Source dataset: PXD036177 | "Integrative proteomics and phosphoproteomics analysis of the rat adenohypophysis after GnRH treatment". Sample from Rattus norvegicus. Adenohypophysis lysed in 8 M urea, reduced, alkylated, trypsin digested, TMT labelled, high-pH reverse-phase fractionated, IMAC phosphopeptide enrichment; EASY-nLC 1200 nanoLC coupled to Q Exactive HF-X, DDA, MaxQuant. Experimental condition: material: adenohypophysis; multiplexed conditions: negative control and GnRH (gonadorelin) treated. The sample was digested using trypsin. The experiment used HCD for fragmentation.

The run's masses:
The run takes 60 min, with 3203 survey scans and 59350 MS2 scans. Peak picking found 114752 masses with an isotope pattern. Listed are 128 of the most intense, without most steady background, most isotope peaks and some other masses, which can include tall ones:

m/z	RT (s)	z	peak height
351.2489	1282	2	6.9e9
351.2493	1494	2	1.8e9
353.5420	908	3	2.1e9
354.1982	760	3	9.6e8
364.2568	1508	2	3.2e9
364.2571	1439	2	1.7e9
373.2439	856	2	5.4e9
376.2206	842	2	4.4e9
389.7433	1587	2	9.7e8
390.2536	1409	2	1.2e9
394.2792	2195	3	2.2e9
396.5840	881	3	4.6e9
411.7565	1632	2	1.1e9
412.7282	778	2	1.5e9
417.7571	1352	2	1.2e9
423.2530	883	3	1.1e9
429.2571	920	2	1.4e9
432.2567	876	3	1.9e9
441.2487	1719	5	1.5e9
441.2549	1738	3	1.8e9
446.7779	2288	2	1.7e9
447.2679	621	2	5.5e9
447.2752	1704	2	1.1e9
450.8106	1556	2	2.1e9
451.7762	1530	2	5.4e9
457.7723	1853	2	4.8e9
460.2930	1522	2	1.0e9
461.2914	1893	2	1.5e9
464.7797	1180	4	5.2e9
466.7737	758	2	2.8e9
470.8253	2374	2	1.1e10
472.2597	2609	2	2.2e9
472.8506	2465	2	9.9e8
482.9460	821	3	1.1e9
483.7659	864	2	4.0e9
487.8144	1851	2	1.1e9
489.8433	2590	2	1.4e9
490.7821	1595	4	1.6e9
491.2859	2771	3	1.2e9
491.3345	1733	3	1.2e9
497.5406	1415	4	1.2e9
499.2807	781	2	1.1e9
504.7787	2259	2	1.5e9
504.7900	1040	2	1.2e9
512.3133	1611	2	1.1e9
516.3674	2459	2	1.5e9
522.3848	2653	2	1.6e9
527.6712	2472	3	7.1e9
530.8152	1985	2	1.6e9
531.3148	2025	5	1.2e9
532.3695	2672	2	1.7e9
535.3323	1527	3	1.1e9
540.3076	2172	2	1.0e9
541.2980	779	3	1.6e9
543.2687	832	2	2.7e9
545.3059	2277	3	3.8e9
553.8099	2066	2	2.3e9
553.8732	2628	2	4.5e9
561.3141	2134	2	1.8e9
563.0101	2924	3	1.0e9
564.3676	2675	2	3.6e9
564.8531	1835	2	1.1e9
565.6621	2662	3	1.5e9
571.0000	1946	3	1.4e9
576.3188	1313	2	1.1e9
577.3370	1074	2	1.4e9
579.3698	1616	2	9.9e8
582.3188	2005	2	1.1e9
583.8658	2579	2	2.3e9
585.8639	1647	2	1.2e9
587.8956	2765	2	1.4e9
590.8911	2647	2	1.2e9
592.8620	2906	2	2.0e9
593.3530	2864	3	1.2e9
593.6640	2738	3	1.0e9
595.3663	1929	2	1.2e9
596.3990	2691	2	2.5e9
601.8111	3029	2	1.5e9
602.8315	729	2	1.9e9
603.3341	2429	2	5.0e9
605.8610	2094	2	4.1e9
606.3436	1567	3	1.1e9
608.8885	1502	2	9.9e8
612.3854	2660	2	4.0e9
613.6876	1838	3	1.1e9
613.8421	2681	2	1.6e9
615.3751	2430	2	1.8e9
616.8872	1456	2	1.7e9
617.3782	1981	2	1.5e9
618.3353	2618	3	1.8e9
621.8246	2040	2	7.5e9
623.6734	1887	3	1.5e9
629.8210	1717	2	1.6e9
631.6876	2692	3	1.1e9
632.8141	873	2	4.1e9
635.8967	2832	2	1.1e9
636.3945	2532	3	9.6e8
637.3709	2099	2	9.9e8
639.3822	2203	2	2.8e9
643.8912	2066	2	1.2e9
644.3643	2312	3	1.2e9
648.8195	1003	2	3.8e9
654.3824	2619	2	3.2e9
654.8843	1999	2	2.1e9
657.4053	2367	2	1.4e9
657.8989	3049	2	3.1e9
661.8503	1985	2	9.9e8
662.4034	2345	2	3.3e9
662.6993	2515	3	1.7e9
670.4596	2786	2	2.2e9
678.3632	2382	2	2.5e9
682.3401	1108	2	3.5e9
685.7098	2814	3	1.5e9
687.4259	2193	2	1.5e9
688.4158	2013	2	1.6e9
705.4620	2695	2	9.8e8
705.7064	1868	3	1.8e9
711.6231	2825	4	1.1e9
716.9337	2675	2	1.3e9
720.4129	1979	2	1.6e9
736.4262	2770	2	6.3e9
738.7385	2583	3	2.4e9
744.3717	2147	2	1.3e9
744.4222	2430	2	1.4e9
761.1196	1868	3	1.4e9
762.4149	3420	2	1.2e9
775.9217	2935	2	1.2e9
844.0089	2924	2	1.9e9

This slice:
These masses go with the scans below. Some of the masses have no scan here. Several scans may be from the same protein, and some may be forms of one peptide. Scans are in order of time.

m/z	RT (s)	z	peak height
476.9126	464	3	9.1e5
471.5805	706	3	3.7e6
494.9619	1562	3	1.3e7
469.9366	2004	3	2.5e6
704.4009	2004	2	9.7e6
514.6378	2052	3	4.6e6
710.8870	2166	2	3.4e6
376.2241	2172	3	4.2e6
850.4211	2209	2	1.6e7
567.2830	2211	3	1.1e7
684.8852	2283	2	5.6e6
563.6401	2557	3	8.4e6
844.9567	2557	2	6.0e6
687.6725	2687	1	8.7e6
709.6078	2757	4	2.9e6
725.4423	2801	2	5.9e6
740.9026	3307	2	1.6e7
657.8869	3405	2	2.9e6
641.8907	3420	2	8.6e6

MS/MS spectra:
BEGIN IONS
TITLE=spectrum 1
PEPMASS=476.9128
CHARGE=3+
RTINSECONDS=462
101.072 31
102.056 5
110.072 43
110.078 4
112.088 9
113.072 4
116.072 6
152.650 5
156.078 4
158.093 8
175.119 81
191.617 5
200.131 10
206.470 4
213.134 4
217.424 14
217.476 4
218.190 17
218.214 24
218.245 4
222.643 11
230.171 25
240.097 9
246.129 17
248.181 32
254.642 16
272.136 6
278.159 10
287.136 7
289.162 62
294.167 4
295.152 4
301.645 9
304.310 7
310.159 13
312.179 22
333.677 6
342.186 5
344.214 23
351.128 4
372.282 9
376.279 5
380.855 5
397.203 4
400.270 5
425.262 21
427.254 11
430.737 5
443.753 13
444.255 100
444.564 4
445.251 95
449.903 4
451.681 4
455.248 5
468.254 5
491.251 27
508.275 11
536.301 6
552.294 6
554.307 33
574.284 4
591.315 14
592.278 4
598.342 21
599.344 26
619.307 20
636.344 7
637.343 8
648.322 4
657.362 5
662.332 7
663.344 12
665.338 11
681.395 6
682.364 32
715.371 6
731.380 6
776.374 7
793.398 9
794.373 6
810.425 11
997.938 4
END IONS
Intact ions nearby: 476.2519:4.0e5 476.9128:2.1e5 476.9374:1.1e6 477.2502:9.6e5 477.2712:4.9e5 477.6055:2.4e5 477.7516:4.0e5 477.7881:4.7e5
Assigned peaks:
y1+: 175.119
imm. H: 110.072
y4+: 554.307
y5+: 682.364
imm. Q: 101.072
b2+: 491.251
whole tag: 230.171
b1+: 344.214
y2+: 312.179
y3+: 425.262
b3+: 619.307
a3+: 591.315
y6+: 810.425
b2-CH4SO+: 427.254
y5-NH3+: 665.338
y6-NH3+: 793.398
imm. R-NH3: 112.088
y1-NH3+: 158.093
y4-H2O+: 536.301
imm. E: 102.056
y6-NH3++: 397.203
y2-H2O+: 294.167
y3++: 213.134
y2-NH3+: 295.152
Peptide call: [TMT6plex]-NM[Oxidation]QQQELHR
Estimated probability: 0.99
Source protein: Telomerase-binding protein EST1A (Smg6, A6HGP2)

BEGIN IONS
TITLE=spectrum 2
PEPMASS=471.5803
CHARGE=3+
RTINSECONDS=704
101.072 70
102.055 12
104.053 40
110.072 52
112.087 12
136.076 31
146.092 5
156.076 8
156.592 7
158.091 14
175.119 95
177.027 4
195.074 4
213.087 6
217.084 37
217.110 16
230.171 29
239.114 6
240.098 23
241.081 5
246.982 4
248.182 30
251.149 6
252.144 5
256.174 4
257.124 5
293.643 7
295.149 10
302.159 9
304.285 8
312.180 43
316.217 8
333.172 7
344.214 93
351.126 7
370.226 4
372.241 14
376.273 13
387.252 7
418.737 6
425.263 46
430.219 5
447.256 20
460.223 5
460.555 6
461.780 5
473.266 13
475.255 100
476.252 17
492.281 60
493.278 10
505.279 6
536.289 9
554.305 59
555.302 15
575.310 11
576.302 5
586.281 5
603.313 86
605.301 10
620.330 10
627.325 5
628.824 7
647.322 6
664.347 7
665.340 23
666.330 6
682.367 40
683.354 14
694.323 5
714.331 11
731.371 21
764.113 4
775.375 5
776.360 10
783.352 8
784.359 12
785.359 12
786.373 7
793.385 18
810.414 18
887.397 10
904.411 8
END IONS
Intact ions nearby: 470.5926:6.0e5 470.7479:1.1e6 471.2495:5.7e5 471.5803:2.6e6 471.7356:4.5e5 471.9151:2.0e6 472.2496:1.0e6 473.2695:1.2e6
Compared with scan 1, the neutral mass is about 16.00 Da lighter. Shared peaks include that scan's b1+, y1+, y2+, y3+, y4+ and y5+. Shifted by that mass: that scan's b2+ to 475.255, b3+ to 603.313.
Assigned peaks:
b2+: 475.255
y1+: 175.119
b1+: 344.214
b3+: 603.313
imm. Q: 101.072
y4+: 554.305
imm. H: 110.072
y3+: 425.263
y2+: 312.180
imm. M: 104.053
y5+: 682.367
whole tag: 230.171
y5-NH3+: 665.340
b4+: 731.371
a2+: 447.256
y1-NH3+: 158.091
imm. E: 102.055
imm. R-NH3: 112.087
y2-NH3+: 295.149
a1+: 316.217
y5-NH3++: 333.172
y5-H2O+: 664.347
y2++: 156.592
internal LH: 251.149
b3-NH3+: 586.281
internal QQ: 257.124
Peptide call: [TMT6plex]-NMQQQELHR
Estimated probability: 0.99
Source protein: Telomerase-binding protein EST1A (Smg6, A6HGP2)

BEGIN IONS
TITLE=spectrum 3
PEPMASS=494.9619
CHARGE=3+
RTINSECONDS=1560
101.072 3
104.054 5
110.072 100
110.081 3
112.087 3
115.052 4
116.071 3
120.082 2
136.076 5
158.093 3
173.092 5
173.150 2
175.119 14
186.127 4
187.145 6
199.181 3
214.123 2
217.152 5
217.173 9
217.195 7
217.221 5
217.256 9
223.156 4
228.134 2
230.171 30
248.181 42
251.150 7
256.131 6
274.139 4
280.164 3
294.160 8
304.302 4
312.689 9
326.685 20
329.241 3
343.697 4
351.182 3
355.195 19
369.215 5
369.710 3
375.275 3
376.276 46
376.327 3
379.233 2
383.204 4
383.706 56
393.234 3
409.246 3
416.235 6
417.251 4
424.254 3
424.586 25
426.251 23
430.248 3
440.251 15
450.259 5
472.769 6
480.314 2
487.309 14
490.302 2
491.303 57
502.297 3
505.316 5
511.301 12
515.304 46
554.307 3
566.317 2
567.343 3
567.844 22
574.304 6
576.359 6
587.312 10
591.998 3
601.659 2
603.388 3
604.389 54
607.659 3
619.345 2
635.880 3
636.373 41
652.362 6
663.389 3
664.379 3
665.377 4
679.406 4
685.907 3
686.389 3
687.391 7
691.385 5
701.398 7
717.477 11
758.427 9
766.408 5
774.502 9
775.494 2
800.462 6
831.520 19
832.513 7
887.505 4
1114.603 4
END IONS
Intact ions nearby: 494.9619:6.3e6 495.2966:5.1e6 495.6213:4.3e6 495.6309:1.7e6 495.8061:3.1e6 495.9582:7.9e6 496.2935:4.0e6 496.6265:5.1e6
Assigned peaks:
imm. H: 110.072
y2+: 491.303
b6++: 383.706
y3+: 604.389
y1+: 376.276
b3+: 515.304
whole tag: 230.171
b4++: 326.685
b5++: 355.195
y6+: 831.520
b7++: 440.251
a3+: 487.309
y4+: 717.477
y5+: 774.502
b4+: 652.362
b2+: 416.235
b6+: 766.408
b5-H2O+: 691.385
b9++: 554.307
y5-NH3++: 379.233
internal GGL: 228.134
Peptide call: [TMT6plex]-EGVHGGLIN[Deamidated]K[TMT6plex]
Estimated probability: 0.99
Source protein: Profilin-1 (Pfn1, P62963)

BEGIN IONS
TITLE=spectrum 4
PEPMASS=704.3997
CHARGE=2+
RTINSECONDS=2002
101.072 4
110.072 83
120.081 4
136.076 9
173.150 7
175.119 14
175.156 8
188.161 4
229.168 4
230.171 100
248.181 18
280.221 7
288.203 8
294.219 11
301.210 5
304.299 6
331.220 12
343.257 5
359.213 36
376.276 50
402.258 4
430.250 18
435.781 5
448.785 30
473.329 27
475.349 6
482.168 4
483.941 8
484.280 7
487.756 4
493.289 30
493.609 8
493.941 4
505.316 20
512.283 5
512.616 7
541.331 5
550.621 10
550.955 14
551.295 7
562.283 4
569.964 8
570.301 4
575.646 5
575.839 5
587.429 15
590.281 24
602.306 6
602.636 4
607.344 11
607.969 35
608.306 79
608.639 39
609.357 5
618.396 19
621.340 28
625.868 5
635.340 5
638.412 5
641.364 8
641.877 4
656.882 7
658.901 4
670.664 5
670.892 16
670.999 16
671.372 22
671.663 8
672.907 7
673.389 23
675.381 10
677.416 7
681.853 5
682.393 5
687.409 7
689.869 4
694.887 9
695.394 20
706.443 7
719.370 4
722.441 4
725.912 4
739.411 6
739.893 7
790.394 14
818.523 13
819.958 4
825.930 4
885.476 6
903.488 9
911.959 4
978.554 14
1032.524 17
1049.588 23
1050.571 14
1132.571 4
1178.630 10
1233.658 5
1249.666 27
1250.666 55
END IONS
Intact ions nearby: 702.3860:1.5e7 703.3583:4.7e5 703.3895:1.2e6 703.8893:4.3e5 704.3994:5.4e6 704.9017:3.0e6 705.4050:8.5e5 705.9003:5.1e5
Assigned peaks:
whole tag: 230.171
y1+: 376.276
b1+: 359.213
b3+: 590.281
y7+: 1049.588
p-H2O++: 695.394
y2+: 505.316
y3+: 618.396
b2+: 430.250
b7+: 1032.524
b5+: 790.394
y6+: 978.554
y5+: 818.523
a1+: 331.220
b6+: 903.488
b6-H2O+: 885.476
a3+: 562.283
a2+: 402.258
Peptide call: [TMT6plex]-EAC[Carbamidomethyl]ISLEK[TMT6plex]
Estimated probability: 0.99
Source protein: a variant or close relative of Protein argonaute-2 (Ago2, Q9QZ81)

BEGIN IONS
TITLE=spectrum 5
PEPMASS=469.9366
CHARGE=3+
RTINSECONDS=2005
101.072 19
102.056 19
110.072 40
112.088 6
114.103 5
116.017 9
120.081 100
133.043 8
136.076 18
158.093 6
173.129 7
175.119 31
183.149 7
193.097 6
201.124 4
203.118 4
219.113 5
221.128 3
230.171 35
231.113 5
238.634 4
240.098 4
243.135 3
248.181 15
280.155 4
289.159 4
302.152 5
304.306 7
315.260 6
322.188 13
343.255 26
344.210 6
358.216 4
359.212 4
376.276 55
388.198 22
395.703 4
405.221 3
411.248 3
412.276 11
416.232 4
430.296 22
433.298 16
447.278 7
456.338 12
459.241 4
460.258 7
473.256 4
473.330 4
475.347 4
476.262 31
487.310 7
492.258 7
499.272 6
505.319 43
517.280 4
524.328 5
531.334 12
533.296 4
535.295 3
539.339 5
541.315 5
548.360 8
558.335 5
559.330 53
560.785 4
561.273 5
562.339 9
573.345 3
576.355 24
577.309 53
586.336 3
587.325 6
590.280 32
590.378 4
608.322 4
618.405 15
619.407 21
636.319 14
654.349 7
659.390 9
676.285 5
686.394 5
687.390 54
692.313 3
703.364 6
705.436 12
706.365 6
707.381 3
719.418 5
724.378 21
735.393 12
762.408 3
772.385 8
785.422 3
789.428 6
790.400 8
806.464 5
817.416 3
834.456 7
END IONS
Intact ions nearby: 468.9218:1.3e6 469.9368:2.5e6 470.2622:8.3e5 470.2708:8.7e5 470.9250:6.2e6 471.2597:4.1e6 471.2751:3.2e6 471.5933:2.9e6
Same neutral mass as scan 4, at another charge and at about the same time. The peaks in common include that scan's b1+, b3+, b5+, y1+, y2+ and y3+.
Assigned peaks:
y1+: 376.276
y2+: 505.319
whole tag: 230.171
b3+: 590.280
imm. E: 102.056
y3+: 618.405
y4+: 705.436
b5-H2O+: 772.385
b5+: 790.400
imm. C(cam): 133.043
y2-H2O+: 487.310
b4+: 703.364
y4-H2O++: 344.210
b1+: 359.212
a5+: 762.408
Peptide call: [TMT6plex]-EAC[Carbamidomethyl]ISLEK[TMT6plex]
Estimated probability: 0.99
Source protein: a variant or close relative of Protein argonaute-2 (Ago2, Q9QZ81)
Probable second peptide in the scan: [TMT6plex]-ADGYVLEGK[TMT6plex]/3 at m/z 470.61, with b2+ 416.232, y2+ 433.298, b3+ 473.256, y3+ 562.339, b4+ 636.319, b5+ 735.393

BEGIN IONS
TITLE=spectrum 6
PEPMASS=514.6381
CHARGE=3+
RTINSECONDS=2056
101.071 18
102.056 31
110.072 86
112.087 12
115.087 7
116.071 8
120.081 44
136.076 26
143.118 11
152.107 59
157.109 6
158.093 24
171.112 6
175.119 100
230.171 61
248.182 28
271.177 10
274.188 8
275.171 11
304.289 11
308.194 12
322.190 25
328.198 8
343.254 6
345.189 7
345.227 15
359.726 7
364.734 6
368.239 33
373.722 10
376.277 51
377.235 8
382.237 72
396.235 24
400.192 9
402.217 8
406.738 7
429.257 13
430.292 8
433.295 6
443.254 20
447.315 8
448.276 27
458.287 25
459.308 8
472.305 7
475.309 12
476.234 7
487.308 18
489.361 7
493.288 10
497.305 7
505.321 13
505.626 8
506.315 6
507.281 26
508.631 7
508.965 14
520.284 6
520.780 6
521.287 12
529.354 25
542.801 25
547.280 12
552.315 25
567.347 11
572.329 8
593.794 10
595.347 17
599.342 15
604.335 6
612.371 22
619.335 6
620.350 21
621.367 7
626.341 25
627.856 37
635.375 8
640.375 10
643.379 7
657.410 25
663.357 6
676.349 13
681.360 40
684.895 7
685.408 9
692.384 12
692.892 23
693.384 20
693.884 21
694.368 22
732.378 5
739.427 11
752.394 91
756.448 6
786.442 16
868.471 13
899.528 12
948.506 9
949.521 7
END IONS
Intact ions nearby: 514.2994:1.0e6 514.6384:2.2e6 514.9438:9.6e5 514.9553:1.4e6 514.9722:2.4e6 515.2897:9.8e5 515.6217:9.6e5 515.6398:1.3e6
Assigned peaks:
y1+: 175.119
whole tag: 230.171
b9++: 627.856
imm. E: 102.056
b6++: 507.281
b7++: 542.801
y5+: 529.354
y6+: 657.410
b3++: 322.190
b3-NH3+: 626.341
y1-NH3+: 158.093
b5++: 443.254
imm. Q: 101.071
y7+: 786.442
y3+: 345.227
b8++: 599.342
p-NH3+++: 508.965
b5-NH3+: 868.471
y8+: 899.528
imm. R-NH3: 112.087
b4-NH3+: 739.427
y6-NH3+: 640.375
y2-NH3+: 271.177
y3-NH3+: 328.198
p-H2O+++: 508.631
b2-NH3+: 497.305
b3+: 643.379
b9-NH3++: 619.335
b4+: 756.448
y1-H2O+: 157.109
Peptide call: [TMT6plex]-RQELEQALGIR
Estimated probability: 0.99
Source protein: SWI/SNF related, matrix associated, actin dependent regulator of chromatin, subfamily d, member 1 (Smarcd1, D3ZBS9)

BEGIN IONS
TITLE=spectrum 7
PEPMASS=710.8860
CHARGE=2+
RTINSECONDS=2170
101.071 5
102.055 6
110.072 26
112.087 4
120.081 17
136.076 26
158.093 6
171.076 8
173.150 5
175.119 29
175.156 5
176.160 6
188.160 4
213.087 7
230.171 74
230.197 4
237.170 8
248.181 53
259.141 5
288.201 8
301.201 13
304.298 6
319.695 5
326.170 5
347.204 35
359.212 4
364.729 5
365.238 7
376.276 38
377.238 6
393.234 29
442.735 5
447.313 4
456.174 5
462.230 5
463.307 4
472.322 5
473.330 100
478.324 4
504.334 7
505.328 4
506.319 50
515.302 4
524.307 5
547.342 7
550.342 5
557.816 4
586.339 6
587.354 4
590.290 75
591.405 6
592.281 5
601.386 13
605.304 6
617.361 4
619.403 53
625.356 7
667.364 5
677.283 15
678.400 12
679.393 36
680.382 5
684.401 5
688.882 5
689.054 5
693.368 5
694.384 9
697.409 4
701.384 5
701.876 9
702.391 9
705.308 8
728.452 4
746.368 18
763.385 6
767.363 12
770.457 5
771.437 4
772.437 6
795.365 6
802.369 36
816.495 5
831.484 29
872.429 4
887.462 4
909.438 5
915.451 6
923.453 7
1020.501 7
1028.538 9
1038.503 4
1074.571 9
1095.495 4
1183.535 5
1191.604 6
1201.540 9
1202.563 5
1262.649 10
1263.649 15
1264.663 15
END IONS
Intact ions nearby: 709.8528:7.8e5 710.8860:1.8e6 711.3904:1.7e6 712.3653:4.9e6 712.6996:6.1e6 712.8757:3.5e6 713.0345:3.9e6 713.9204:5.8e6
Assigned peaks:
y6+: 590.290
whole tag: 230.171
b3+: 619.403
b2+: 506.319
y8+: 802.369
y3+: 347.204
b1+: 393.234
y1+: 175.119
b5+: 831.484
imm. Y: 136.076
b3-H2O+: 601.386
y10+: 1028.538
b8+: 1074.571
p-H2O++: 701.876
a1+: 365.238
y1-NH3+: 158.093
y9+: 915.451
a3+: 591.405
y4+: 462.230
internal PN[Deamidated]AGD: 456.174
y2-NH3+: 259.141
internal IPN[Deamidated]: 326.170
imm. R-NH3: 112.087
a2+: 478.324
Peptide call: [TMT6plex]-YLIPN[Deamidated]AGDATR
Estimated probability: 0.99
Source protein: TBC1 domain family member 23 (Tbc1d23, D4AAH9)

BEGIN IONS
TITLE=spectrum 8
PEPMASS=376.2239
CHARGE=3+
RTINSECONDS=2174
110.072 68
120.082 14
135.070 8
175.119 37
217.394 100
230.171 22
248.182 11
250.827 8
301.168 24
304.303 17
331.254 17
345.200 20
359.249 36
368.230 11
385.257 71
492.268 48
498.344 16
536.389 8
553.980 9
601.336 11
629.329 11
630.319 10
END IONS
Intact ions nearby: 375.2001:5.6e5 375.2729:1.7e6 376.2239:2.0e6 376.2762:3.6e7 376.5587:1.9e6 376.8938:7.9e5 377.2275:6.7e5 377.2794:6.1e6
Assigned peaks:
y3+: 385.257
imm. H: 110.072
b2+: 492.268
y1+: 175.119
whole tag: 230.171
b1+: 345.200
y4+: 498.344
imm. F: 120.082
b3+: 629.329
y3-NH3+: 368.230
a3+: 601.336
Peptide call: [TMT6plex]-DFHLPLR
Estimated probability: 0.80
Source protein: Carboxypeptidase M (Cpm, A6IGT0), if the peptide is right

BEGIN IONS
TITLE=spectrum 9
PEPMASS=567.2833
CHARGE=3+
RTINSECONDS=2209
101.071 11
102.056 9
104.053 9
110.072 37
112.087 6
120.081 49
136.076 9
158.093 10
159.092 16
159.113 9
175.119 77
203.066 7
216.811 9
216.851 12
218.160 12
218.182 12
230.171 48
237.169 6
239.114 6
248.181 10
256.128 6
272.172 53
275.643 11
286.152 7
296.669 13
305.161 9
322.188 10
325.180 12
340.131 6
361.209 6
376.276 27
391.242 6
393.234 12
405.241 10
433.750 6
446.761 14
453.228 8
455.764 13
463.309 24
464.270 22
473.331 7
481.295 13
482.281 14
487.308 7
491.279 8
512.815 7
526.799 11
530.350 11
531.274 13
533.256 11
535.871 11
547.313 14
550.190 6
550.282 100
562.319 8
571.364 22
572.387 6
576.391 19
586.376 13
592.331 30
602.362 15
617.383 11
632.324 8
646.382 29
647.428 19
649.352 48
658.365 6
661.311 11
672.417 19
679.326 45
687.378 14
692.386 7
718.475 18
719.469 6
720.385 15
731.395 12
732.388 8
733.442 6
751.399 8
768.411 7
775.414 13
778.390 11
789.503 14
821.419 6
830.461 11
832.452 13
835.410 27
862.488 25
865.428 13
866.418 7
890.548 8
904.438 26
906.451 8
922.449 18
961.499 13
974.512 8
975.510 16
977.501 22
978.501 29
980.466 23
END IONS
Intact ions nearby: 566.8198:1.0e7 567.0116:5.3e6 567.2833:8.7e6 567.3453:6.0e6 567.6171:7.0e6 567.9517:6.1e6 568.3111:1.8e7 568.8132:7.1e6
Assigned peaks:
y4+: 550.282
y1+: 175.119
imm. F: 120.081
whole tag: 230.171
b4+: 649.352
y5+: 679.326
b3+: 592.331
b6+: 835.410
b7-H2O+: 904.438
y8+: 980.466
b2+: 464.270
b7+: 922.449
b5+: 720.385
y7+: 865.428
b1+: 393.234
y6+: 778.390
imm. Q: 101.071
y4++: 275.643
y4-NH3+: 533.256
y5-H2O+: 661.311
y2+: 322.188
y1-NH3+: 158.093
y2-NH3+: 305.161
imm. Y: 136.076
imm. M: 104.053
imm. E: 102.056
y3+: 453.228
b4-NH3+: 632.324
imm. R-NH3: 112.087
Peptide call: [TMT6plex]-YAQGADSVEPMFR
Estimated probability: 0.99
Source protein: Protein argonaute-2 (Ago2, Q9QZ81)

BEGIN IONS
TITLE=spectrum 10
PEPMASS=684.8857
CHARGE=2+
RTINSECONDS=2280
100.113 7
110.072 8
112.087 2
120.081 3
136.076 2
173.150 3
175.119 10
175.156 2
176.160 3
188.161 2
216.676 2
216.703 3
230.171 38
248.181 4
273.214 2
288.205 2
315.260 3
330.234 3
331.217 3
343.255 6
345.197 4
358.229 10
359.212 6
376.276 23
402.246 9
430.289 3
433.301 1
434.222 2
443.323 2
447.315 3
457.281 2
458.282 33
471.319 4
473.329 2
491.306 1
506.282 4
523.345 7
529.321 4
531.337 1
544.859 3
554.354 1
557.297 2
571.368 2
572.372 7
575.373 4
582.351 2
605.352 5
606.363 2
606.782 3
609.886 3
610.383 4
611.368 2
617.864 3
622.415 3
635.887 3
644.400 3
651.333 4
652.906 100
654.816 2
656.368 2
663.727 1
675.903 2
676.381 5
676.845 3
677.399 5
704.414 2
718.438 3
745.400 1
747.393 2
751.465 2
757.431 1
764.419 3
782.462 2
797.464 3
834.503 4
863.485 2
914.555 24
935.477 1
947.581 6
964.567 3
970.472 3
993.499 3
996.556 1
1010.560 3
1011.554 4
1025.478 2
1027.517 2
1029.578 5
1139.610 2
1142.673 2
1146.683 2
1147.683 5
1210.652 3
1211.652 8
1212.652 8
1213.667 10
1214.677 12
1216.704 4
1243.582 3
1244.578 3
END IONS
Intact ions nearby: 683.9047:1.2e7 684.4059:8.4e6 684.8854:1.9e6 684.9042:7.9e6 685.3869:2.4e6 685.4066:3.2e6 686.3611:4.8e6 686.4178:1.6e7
Assigned peaks:
whole tag: 230.171
y1+: 376.276
b1+: 359.212
p-NH3++: 676.381
b3+: 605.352
y3+: 651.333
b2+: 506.282
y6+ iso1: 1011.554
b6+: 993.499
a1+: 331.217
y4+: 764.419
y6+: 1010.560
imm. F: 120.081
b4+: 718.438
y5+: 863.485
y4-NH3+: 747.393
y2+: 491.306
Peptide call: [TMT6plex]-EFVIC[Carbamidomethyl]DK[TMT6plex]
Estimated probability: 0.90
Source protein: SWI/SNF related, matrix associated, actin dependent regulator of chromatin, subfamily d, member 1 (Smarcd1, D3ZBS9)

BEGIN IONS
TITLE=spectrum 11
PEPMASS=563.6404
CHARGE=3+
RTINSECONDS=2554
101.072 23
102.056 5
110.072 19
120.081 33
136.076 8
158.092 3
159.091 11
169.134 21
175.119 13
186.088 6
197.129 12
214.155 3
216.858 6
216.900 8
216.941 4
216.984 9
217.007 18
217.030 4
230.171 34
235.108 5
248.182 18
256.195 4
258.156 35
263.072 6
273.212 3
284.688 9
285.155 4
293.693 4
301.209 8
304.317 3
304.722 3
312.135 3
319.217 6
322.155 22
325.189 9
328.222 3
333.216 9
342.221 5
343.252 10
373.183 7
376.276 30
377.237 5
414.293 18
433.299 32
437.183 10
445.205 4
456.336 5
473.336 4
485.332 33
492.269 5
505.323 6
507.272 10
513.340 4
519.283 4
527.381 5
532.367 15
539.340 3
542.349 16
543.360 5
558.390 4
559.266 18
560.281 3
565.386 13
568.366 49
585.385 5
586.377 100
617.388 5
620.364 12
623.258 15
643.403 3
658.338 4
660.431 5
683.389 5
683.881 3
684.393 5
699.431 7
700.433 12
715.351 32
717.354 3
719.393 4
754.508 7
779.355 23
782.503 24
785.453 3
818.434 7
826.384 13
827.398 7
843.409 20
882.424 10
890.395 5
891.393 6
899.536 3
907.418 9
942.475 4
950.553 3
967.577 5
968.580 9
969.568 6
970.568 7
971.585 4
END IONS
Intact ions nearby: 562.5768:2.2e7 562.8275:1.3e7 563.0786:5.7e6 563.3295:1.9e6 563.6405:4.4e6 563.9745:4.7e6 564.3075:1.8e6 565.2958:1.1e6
Assigned peaks:
b4+: 586.377
b4-H2O+: 568.366
y2-CH4SO+: 258.156
whole tag: 230.171
b3+: 485.332
y6-CH4SO+: 715.351
b6+: 782.503
imm. Q: 101.072
y6+: 779.355
y2+: 322.155
y7-CH4SO+: 843.409
b2+: 414.293
y4-CH4SO+: 559.266
y4+: 623.258
y1+: 175.119
imm. W: 159.091
y3+: 437.183
y7+: 907.418
internal PVQ: 325.189
b1+: 301.209
a6+: 754.508
y3-CH4SO+: 373.183
y7-NH3+ iso1: 891.393
y7-NH3+: 890.395
b8+: 967.577
y7-H2O++: 445.205
internal VQG: 285.155
b8-NH3+: 950.553
a1+: 273.212
y4++: 312.135
y1-NH3+: 158.092
Peptide call: [TMT6plex]-AIATPVQGVWDM[Oxidation]R
Estimated probability: 0.99
Source protein: Protein argonaute-2 (Ago2, Q9QZ81)

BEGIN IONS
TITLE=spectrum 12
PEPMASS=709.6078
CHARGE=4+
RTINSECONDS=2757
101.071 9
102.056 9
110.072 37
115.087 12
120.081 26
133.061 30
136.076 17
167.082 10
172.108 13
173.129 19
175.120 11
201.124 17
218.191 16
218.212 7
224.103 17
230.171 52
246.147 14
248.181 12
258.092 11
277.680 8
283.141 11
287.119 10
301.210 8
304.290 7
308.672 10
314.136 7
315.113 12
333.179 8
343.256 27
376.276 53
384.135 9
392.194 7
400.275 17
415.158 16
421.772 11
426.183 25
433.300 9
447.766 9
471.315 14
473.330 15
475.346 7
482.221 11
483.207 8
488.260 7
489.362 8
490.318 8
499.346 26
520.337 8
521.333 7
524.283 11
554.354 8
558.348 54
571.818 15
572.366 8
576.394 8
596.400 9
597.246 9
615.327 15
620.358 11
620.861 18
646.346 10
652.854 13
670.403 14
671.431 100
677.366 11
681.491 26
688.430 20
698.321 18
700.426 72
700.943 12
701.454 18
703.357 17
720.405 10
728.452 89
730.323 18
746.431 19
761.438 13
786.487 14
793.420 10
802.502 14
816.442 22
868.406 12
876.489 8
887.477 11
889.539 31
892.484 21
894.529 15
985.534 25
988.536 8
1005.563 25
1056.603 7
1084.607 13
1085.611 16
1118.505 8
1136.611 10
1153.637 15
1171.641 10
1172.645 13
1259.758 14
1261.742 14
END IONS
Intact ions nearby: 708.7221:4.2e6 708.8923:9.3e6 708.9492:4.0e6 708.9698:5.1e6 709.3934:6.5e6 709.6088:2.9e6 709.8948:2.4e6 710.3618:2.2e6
Assigned peaks:
b4+: 700.426
whole tag: 230.171
b1+: 343.256
imm. F: 120.081
y12++: 730.323
y12-CH4SO++: 698.321
imm. Y: 136.076
b6+: 894.529
b2+: 471.315
y7+: 868.406
y1+: 175.120
y3+: 482.221
imm. Q: 101.071
y4+: 597.246
y9+: 1118.505
b3+: 572.366
b3-H2O+: 554.354
Peptide call: [TMT6plex]-LQTQPPSLPGQPPM[Oxidation]YSGTIDC[Carbamidomethyl]FR
Estimated probability: 0.99
Source protein: Mitochondrial carnitine/acylcarnitine carrier protein (Slc25a20, P97521)

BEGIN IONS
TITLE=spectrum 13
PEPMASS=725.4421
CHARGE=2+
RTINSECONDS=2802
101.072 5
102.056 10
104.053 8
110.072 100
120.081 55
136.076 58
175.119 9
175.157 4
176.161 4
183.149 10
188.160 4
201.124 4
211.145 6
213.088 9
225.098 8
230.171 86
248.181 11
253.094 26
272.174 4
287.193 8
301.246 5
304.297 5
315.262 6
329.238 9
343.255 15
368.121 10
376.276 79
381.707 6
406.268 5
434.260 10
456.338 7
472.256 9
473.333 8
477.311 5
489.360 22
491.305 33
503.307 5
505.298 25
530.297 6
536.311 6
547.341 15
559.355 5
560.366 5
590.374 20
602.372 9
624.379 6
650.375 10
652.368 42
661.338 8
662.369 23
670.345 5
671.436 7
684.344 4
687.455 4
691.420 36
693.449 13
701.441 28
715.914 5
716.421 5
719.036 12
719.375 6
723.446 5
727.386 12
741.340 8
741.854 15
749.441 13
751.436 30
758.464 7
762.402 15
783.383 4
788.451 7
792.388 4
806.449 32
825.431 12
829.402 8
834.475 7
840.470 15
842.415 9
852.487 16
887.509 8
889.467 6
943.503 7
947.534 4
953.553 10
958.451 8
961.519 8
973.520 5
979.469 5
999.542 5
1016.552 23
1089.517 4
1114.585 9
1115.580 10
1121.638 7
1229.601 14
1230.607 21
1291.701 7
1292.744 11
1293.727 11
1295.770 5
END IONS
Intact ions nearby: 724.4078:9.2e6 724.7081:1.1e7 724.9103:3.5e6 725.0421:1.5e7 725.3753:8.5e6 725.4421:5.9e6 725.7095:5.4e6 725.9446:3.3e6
Assigned peaks:
whole tag: 230.171
y1+: 376.276
imm. F: 120.081
y4+: 701.441
y2+: 489.360
b5+: 749.441
b4+: 650.375
b1+: 329.238
b7+: 961.519
b7-H2O+: 943.503
y8+: 1121.638
a1+: 301.246
b3+: 503.307
Peptide call: [TMT6plex]-VSSFVPDLK[TMT6plex]
Estimated probability: 0.99
Source protein: Telomerase-binding protein EST1A (Smg6, A6HGP2)

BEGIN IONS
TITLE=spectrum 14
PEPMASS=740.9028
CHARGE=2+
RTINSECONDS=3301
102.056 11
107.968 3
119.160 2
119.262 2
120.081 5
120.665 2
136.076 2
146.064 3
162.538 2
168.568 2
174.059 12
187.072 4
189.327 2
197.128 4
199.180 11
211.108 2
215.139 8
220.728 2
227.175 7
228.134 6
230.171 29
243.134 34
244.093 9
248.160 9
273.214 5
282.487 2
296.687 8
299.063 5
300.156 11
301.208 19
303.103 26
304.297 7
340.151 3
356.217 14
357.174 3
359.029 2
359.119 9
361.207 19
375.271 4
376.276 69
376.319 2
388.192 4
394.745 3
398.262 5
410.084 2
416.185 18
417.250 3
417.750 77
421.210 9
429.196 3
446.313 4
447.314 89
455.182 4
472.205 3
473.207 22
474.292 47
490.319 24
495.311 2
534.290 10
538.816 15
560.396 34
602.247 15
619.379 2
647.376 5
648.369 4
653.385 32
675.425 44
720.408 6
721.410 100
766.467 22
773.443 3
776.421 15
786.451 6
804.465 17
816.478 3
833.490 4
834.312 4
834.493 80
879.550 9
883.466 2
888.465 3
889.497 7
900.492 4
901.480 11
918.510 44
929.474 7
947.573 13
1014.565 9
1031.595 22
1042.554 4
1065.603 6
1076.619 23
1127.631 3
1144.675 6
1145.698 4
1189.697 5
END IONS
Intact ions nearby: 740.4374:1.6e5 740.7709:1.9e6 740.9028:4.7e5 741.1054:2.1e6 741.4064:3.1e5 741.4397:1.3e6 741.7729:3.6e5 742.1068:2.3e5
Assigned peaks:
y1+: 376.276
y3+: 653.385
whole tag: 230.171
b2+: 303.103
y2+: 490.319
y4+: 766.467
b4+: 473.207
b3+: 416.185
b5+: 602.247
internal ELL: 356.217
b1+: 174.059
imm. E: 102.056
internal ELG: 300.156
y5+: 879.550
a3+: 388.192
internal ELGE: 429.196
a1+: 146.064
imm. Y: 136.076
Peptide call: [Acetyl]-MELGELLYNK[TMT6plex]
Estimated probability: 0.99
Source protein: Dynactin subunit 5 (Dctn5, A0A8I6A5Z1)

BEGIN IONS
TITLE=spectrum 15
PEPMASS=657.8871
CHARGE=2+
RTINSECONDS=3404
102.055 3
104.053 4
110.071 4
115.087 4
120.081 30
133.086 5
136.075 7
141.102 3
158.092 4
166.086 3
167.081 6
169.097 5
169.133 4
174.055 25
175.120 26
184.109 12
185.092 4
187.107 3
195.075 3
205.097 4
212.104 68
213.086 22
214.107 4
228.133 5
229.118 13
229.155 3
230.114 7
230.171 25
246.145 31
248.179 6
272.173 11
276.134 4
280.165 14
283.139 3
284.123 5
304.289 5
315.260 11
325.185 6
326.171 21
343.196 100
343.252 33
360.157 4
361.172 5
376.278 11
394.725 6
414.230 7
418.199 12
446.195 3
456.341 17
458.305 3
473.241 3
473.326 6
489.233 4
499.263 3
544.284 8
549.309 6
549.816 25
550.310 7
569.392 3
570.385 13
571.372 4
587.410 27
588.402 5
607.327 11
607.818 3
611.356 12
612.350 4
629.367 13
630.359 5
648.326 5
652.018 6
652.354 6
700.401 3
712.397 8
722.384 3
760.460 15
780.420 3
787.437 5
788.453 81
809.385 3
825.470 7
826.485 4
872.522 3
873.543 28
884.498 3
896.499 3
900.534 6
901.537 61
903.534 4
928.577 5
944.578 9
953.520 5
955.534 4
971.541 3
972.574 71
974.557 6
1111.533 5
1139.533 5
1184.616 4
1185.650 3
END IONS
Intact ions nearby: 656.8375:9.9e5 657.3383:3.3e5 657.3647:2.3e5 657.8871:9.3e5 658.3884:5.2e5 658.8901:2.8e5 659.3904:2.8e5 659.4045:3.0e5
Assigned peaks:
y3+: 343.196
b4+: 788.453
b6+: 972.574
internal PN: 212.104
b5+: 901.537
b1+: 343.252
y2+: 246.145
a5+: 873.543
whole tag: 230.171
y3-NH3+: 326.171
b2+: 456.341
a4+: 760.460
b3+: 570.385
y2-NH3+: 229.118
internal PN-CO: 184.109
a1+: 315.260
a6+: 944.578
y4+: 414.230
y3-H2O+: 325.185
internal AP: 169.097
y2-H2O+: 228.133
b6-NH3+: 955.534
internal AP-CO: 141.102
internal APN: 283.139
b5-NH3+: 884.498
Peptide call: [TMT6plex]-ILNW[Dioxidation]IAPNL
Estimated probability: 0.90
Source protein: Mitochondrial carnitine/acylcarnitine carrier protein (Slc25a20, P97521)

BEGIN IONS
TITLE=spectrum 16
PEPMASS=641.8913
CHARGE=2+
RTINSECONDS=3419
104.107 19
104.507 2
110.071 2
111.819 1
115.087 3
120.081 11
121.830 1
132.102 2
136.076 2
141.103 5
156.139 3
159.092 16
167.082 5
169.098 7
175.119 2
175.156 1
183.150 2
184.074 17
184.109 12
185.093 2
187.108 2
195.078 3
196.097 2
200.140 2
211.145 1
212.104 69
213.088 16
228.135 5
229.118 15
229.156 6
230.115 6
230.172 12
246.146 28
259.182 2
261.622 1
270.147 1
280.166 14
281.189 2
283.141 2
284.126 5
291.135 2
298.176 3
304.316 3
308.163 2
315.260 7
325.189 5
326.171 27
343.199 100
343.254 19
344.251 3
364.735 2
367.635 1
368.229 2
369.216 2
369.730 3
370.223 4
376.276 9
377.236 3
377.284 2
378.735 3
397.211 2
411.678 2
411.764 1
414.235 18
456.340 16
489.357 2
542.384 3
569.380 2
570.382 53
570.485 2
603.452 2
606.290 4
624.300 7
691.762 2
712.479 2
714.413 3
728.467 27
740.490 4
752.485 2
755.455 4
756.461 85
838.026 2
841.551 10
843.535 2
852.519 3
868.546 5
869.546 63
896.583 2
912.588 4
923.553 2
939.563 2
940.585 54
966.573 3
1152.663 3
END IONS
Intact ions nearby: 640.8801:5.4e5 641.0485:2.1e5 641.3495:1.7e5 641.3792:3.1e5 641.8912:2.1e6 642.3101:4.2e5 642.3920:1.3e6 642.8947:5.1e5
Compared with scan 15, this peptide measures about 31.99 Da lighter. The peaks in common include that scan's b1+, b2+, b3+, y2+, y3+ and y4+. Moved by the same mass: scan 15's b4+ to 756.461, b5+ to 869.546, b6+ to 940.585.
Assigned peaks:
y3+: 343.199
b4+: 756.461
internal PN: 212.104
b5+: 869.546
b6+: 940.585
b3+: 570.382
y2+: 246.146
a4+: 728.467
y3-NH3+: 326.171
b1+: 343.254
y4+: 414.235
b2+: 456.340
imm. W: 159.092
y2-NH3+: 229.118
whole tag: 230.172
internal PN-CO: 184.109
a5+: 841.551
a1+: 315.260
internal AP: 169.098
internal AP-CO: 141.103
y2-H2O+: 228.135
y3-H2O+: 325.189
a6+: 912.588
b5-NH3+: 852.519
a3+: 542.384
b6-NH3+: 923.553
internal APN: 283.141
y1+: 132.102
y4-NH3+: 397.211
Peptide call: [TMT6plex]-ILNWIAPNL
Estimated probability: 0.99
Source protein: Mitochondrial carnitine/acylcarnitine carrier protein (Slc25a20, P97521)

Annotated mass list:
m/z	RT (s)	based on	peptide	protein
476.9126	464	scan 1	[TMT6plex]-NM[Oxidation]QQQELHR	Smg6
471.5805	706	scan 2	[TMT6plex]-NMQQQELHR	Smg6
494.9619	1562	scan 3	[TMT6plex]-EGVHGGLIN[Deamidated]K[TMT6plex]	Pfn1
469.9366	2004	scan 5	[TMT6plex]-EAC[Carbamidomethyl]ISLEK[TMT6plex]	a variant or close relative of Ago2
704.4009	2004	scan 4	[TMT6plex]-EAC[Carbamidomethyl]ISLEK[TMT6plex]	a variant or close relative of Ago2
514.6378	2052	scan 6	[TMT6plex]-RQELEQALGIR	Smarcd1
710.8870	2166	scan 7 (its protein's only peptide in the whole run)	[TMT6plex]-YLIPN[Deamidated]AGDATR	Tbc1d23 (rests on one peptide)
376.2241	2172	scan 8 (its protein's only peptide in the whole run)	[TMT6plex]-DFHLPLR (uncertain)	Cpm, if the peptide is right (rests on one peptide)
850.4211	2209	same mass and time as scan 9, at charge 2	[TMT6plex]-YAQGADSVEPMFR	Ago2
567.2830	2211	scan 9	[TMT6plex]-YAQGADSVEPMFR	Ago2
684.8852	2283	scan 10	[TMT6plex]-EFVIC[Carbamidomethyl]DK[TMT6plex]	Smarcd1
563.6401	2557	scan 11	[TMT6plex]-AIATPVQGVWDM[Oxidation]R	Ago2
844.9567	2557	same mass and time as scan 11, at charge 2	[TMT6plex]-AIATPVQGVWDM[Oxidation]R	Ago2
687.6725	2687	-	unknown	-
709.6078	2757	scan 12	[TMT6plex]-LQTQPPSLPGQPPM[Oxidation]YSGTIDC[Carbamidomethyl]FR	Slc25a20
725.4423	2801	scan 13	[TMT6plex]-VSSFVPDLK[TMT6plex]	Smg6
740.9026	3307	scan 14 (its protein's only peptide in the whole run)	[Acetyl]-MELGELLYNK[TMT6plex]	Dctn5 (rests on one peptide)
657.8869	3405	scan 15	[TMT6plex]-ILNW[Dioxidation]IAPNL	Slc25a20
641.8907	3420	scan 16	[TMT6plex]-ILNWIAPNL	Slc25a20

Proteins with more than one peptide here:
- Scans 1, 2 and 13: 2 peptides of Telomerase-binding protein EST1A (Smg6, A6HGP2). These scans cover residues 628-636 and 1065-1073 of its 1472 residues.
- Scans 4, 5, 9 and 11: 3 peptides of Protein argonaute-2 (Ago2, Q9QZ81) or of its close relatives.
- Scans 6 and 10: 2 peptides of SWI/SNF related, matrix associated, actin dependent regulator of chromatin, subfamily d, member 1 (Smarcd1, D3ZBS9). These scans cover residues 410-416 and 578-588 of its 590 residues.
- Scans 12, 15 and 16: 2 peptides of Mitochondrial carnitine/acylcarnitine carrier protein (Slc25a20, P97521). These scans cover residues 38-60 and 293-301 of its 301 residues.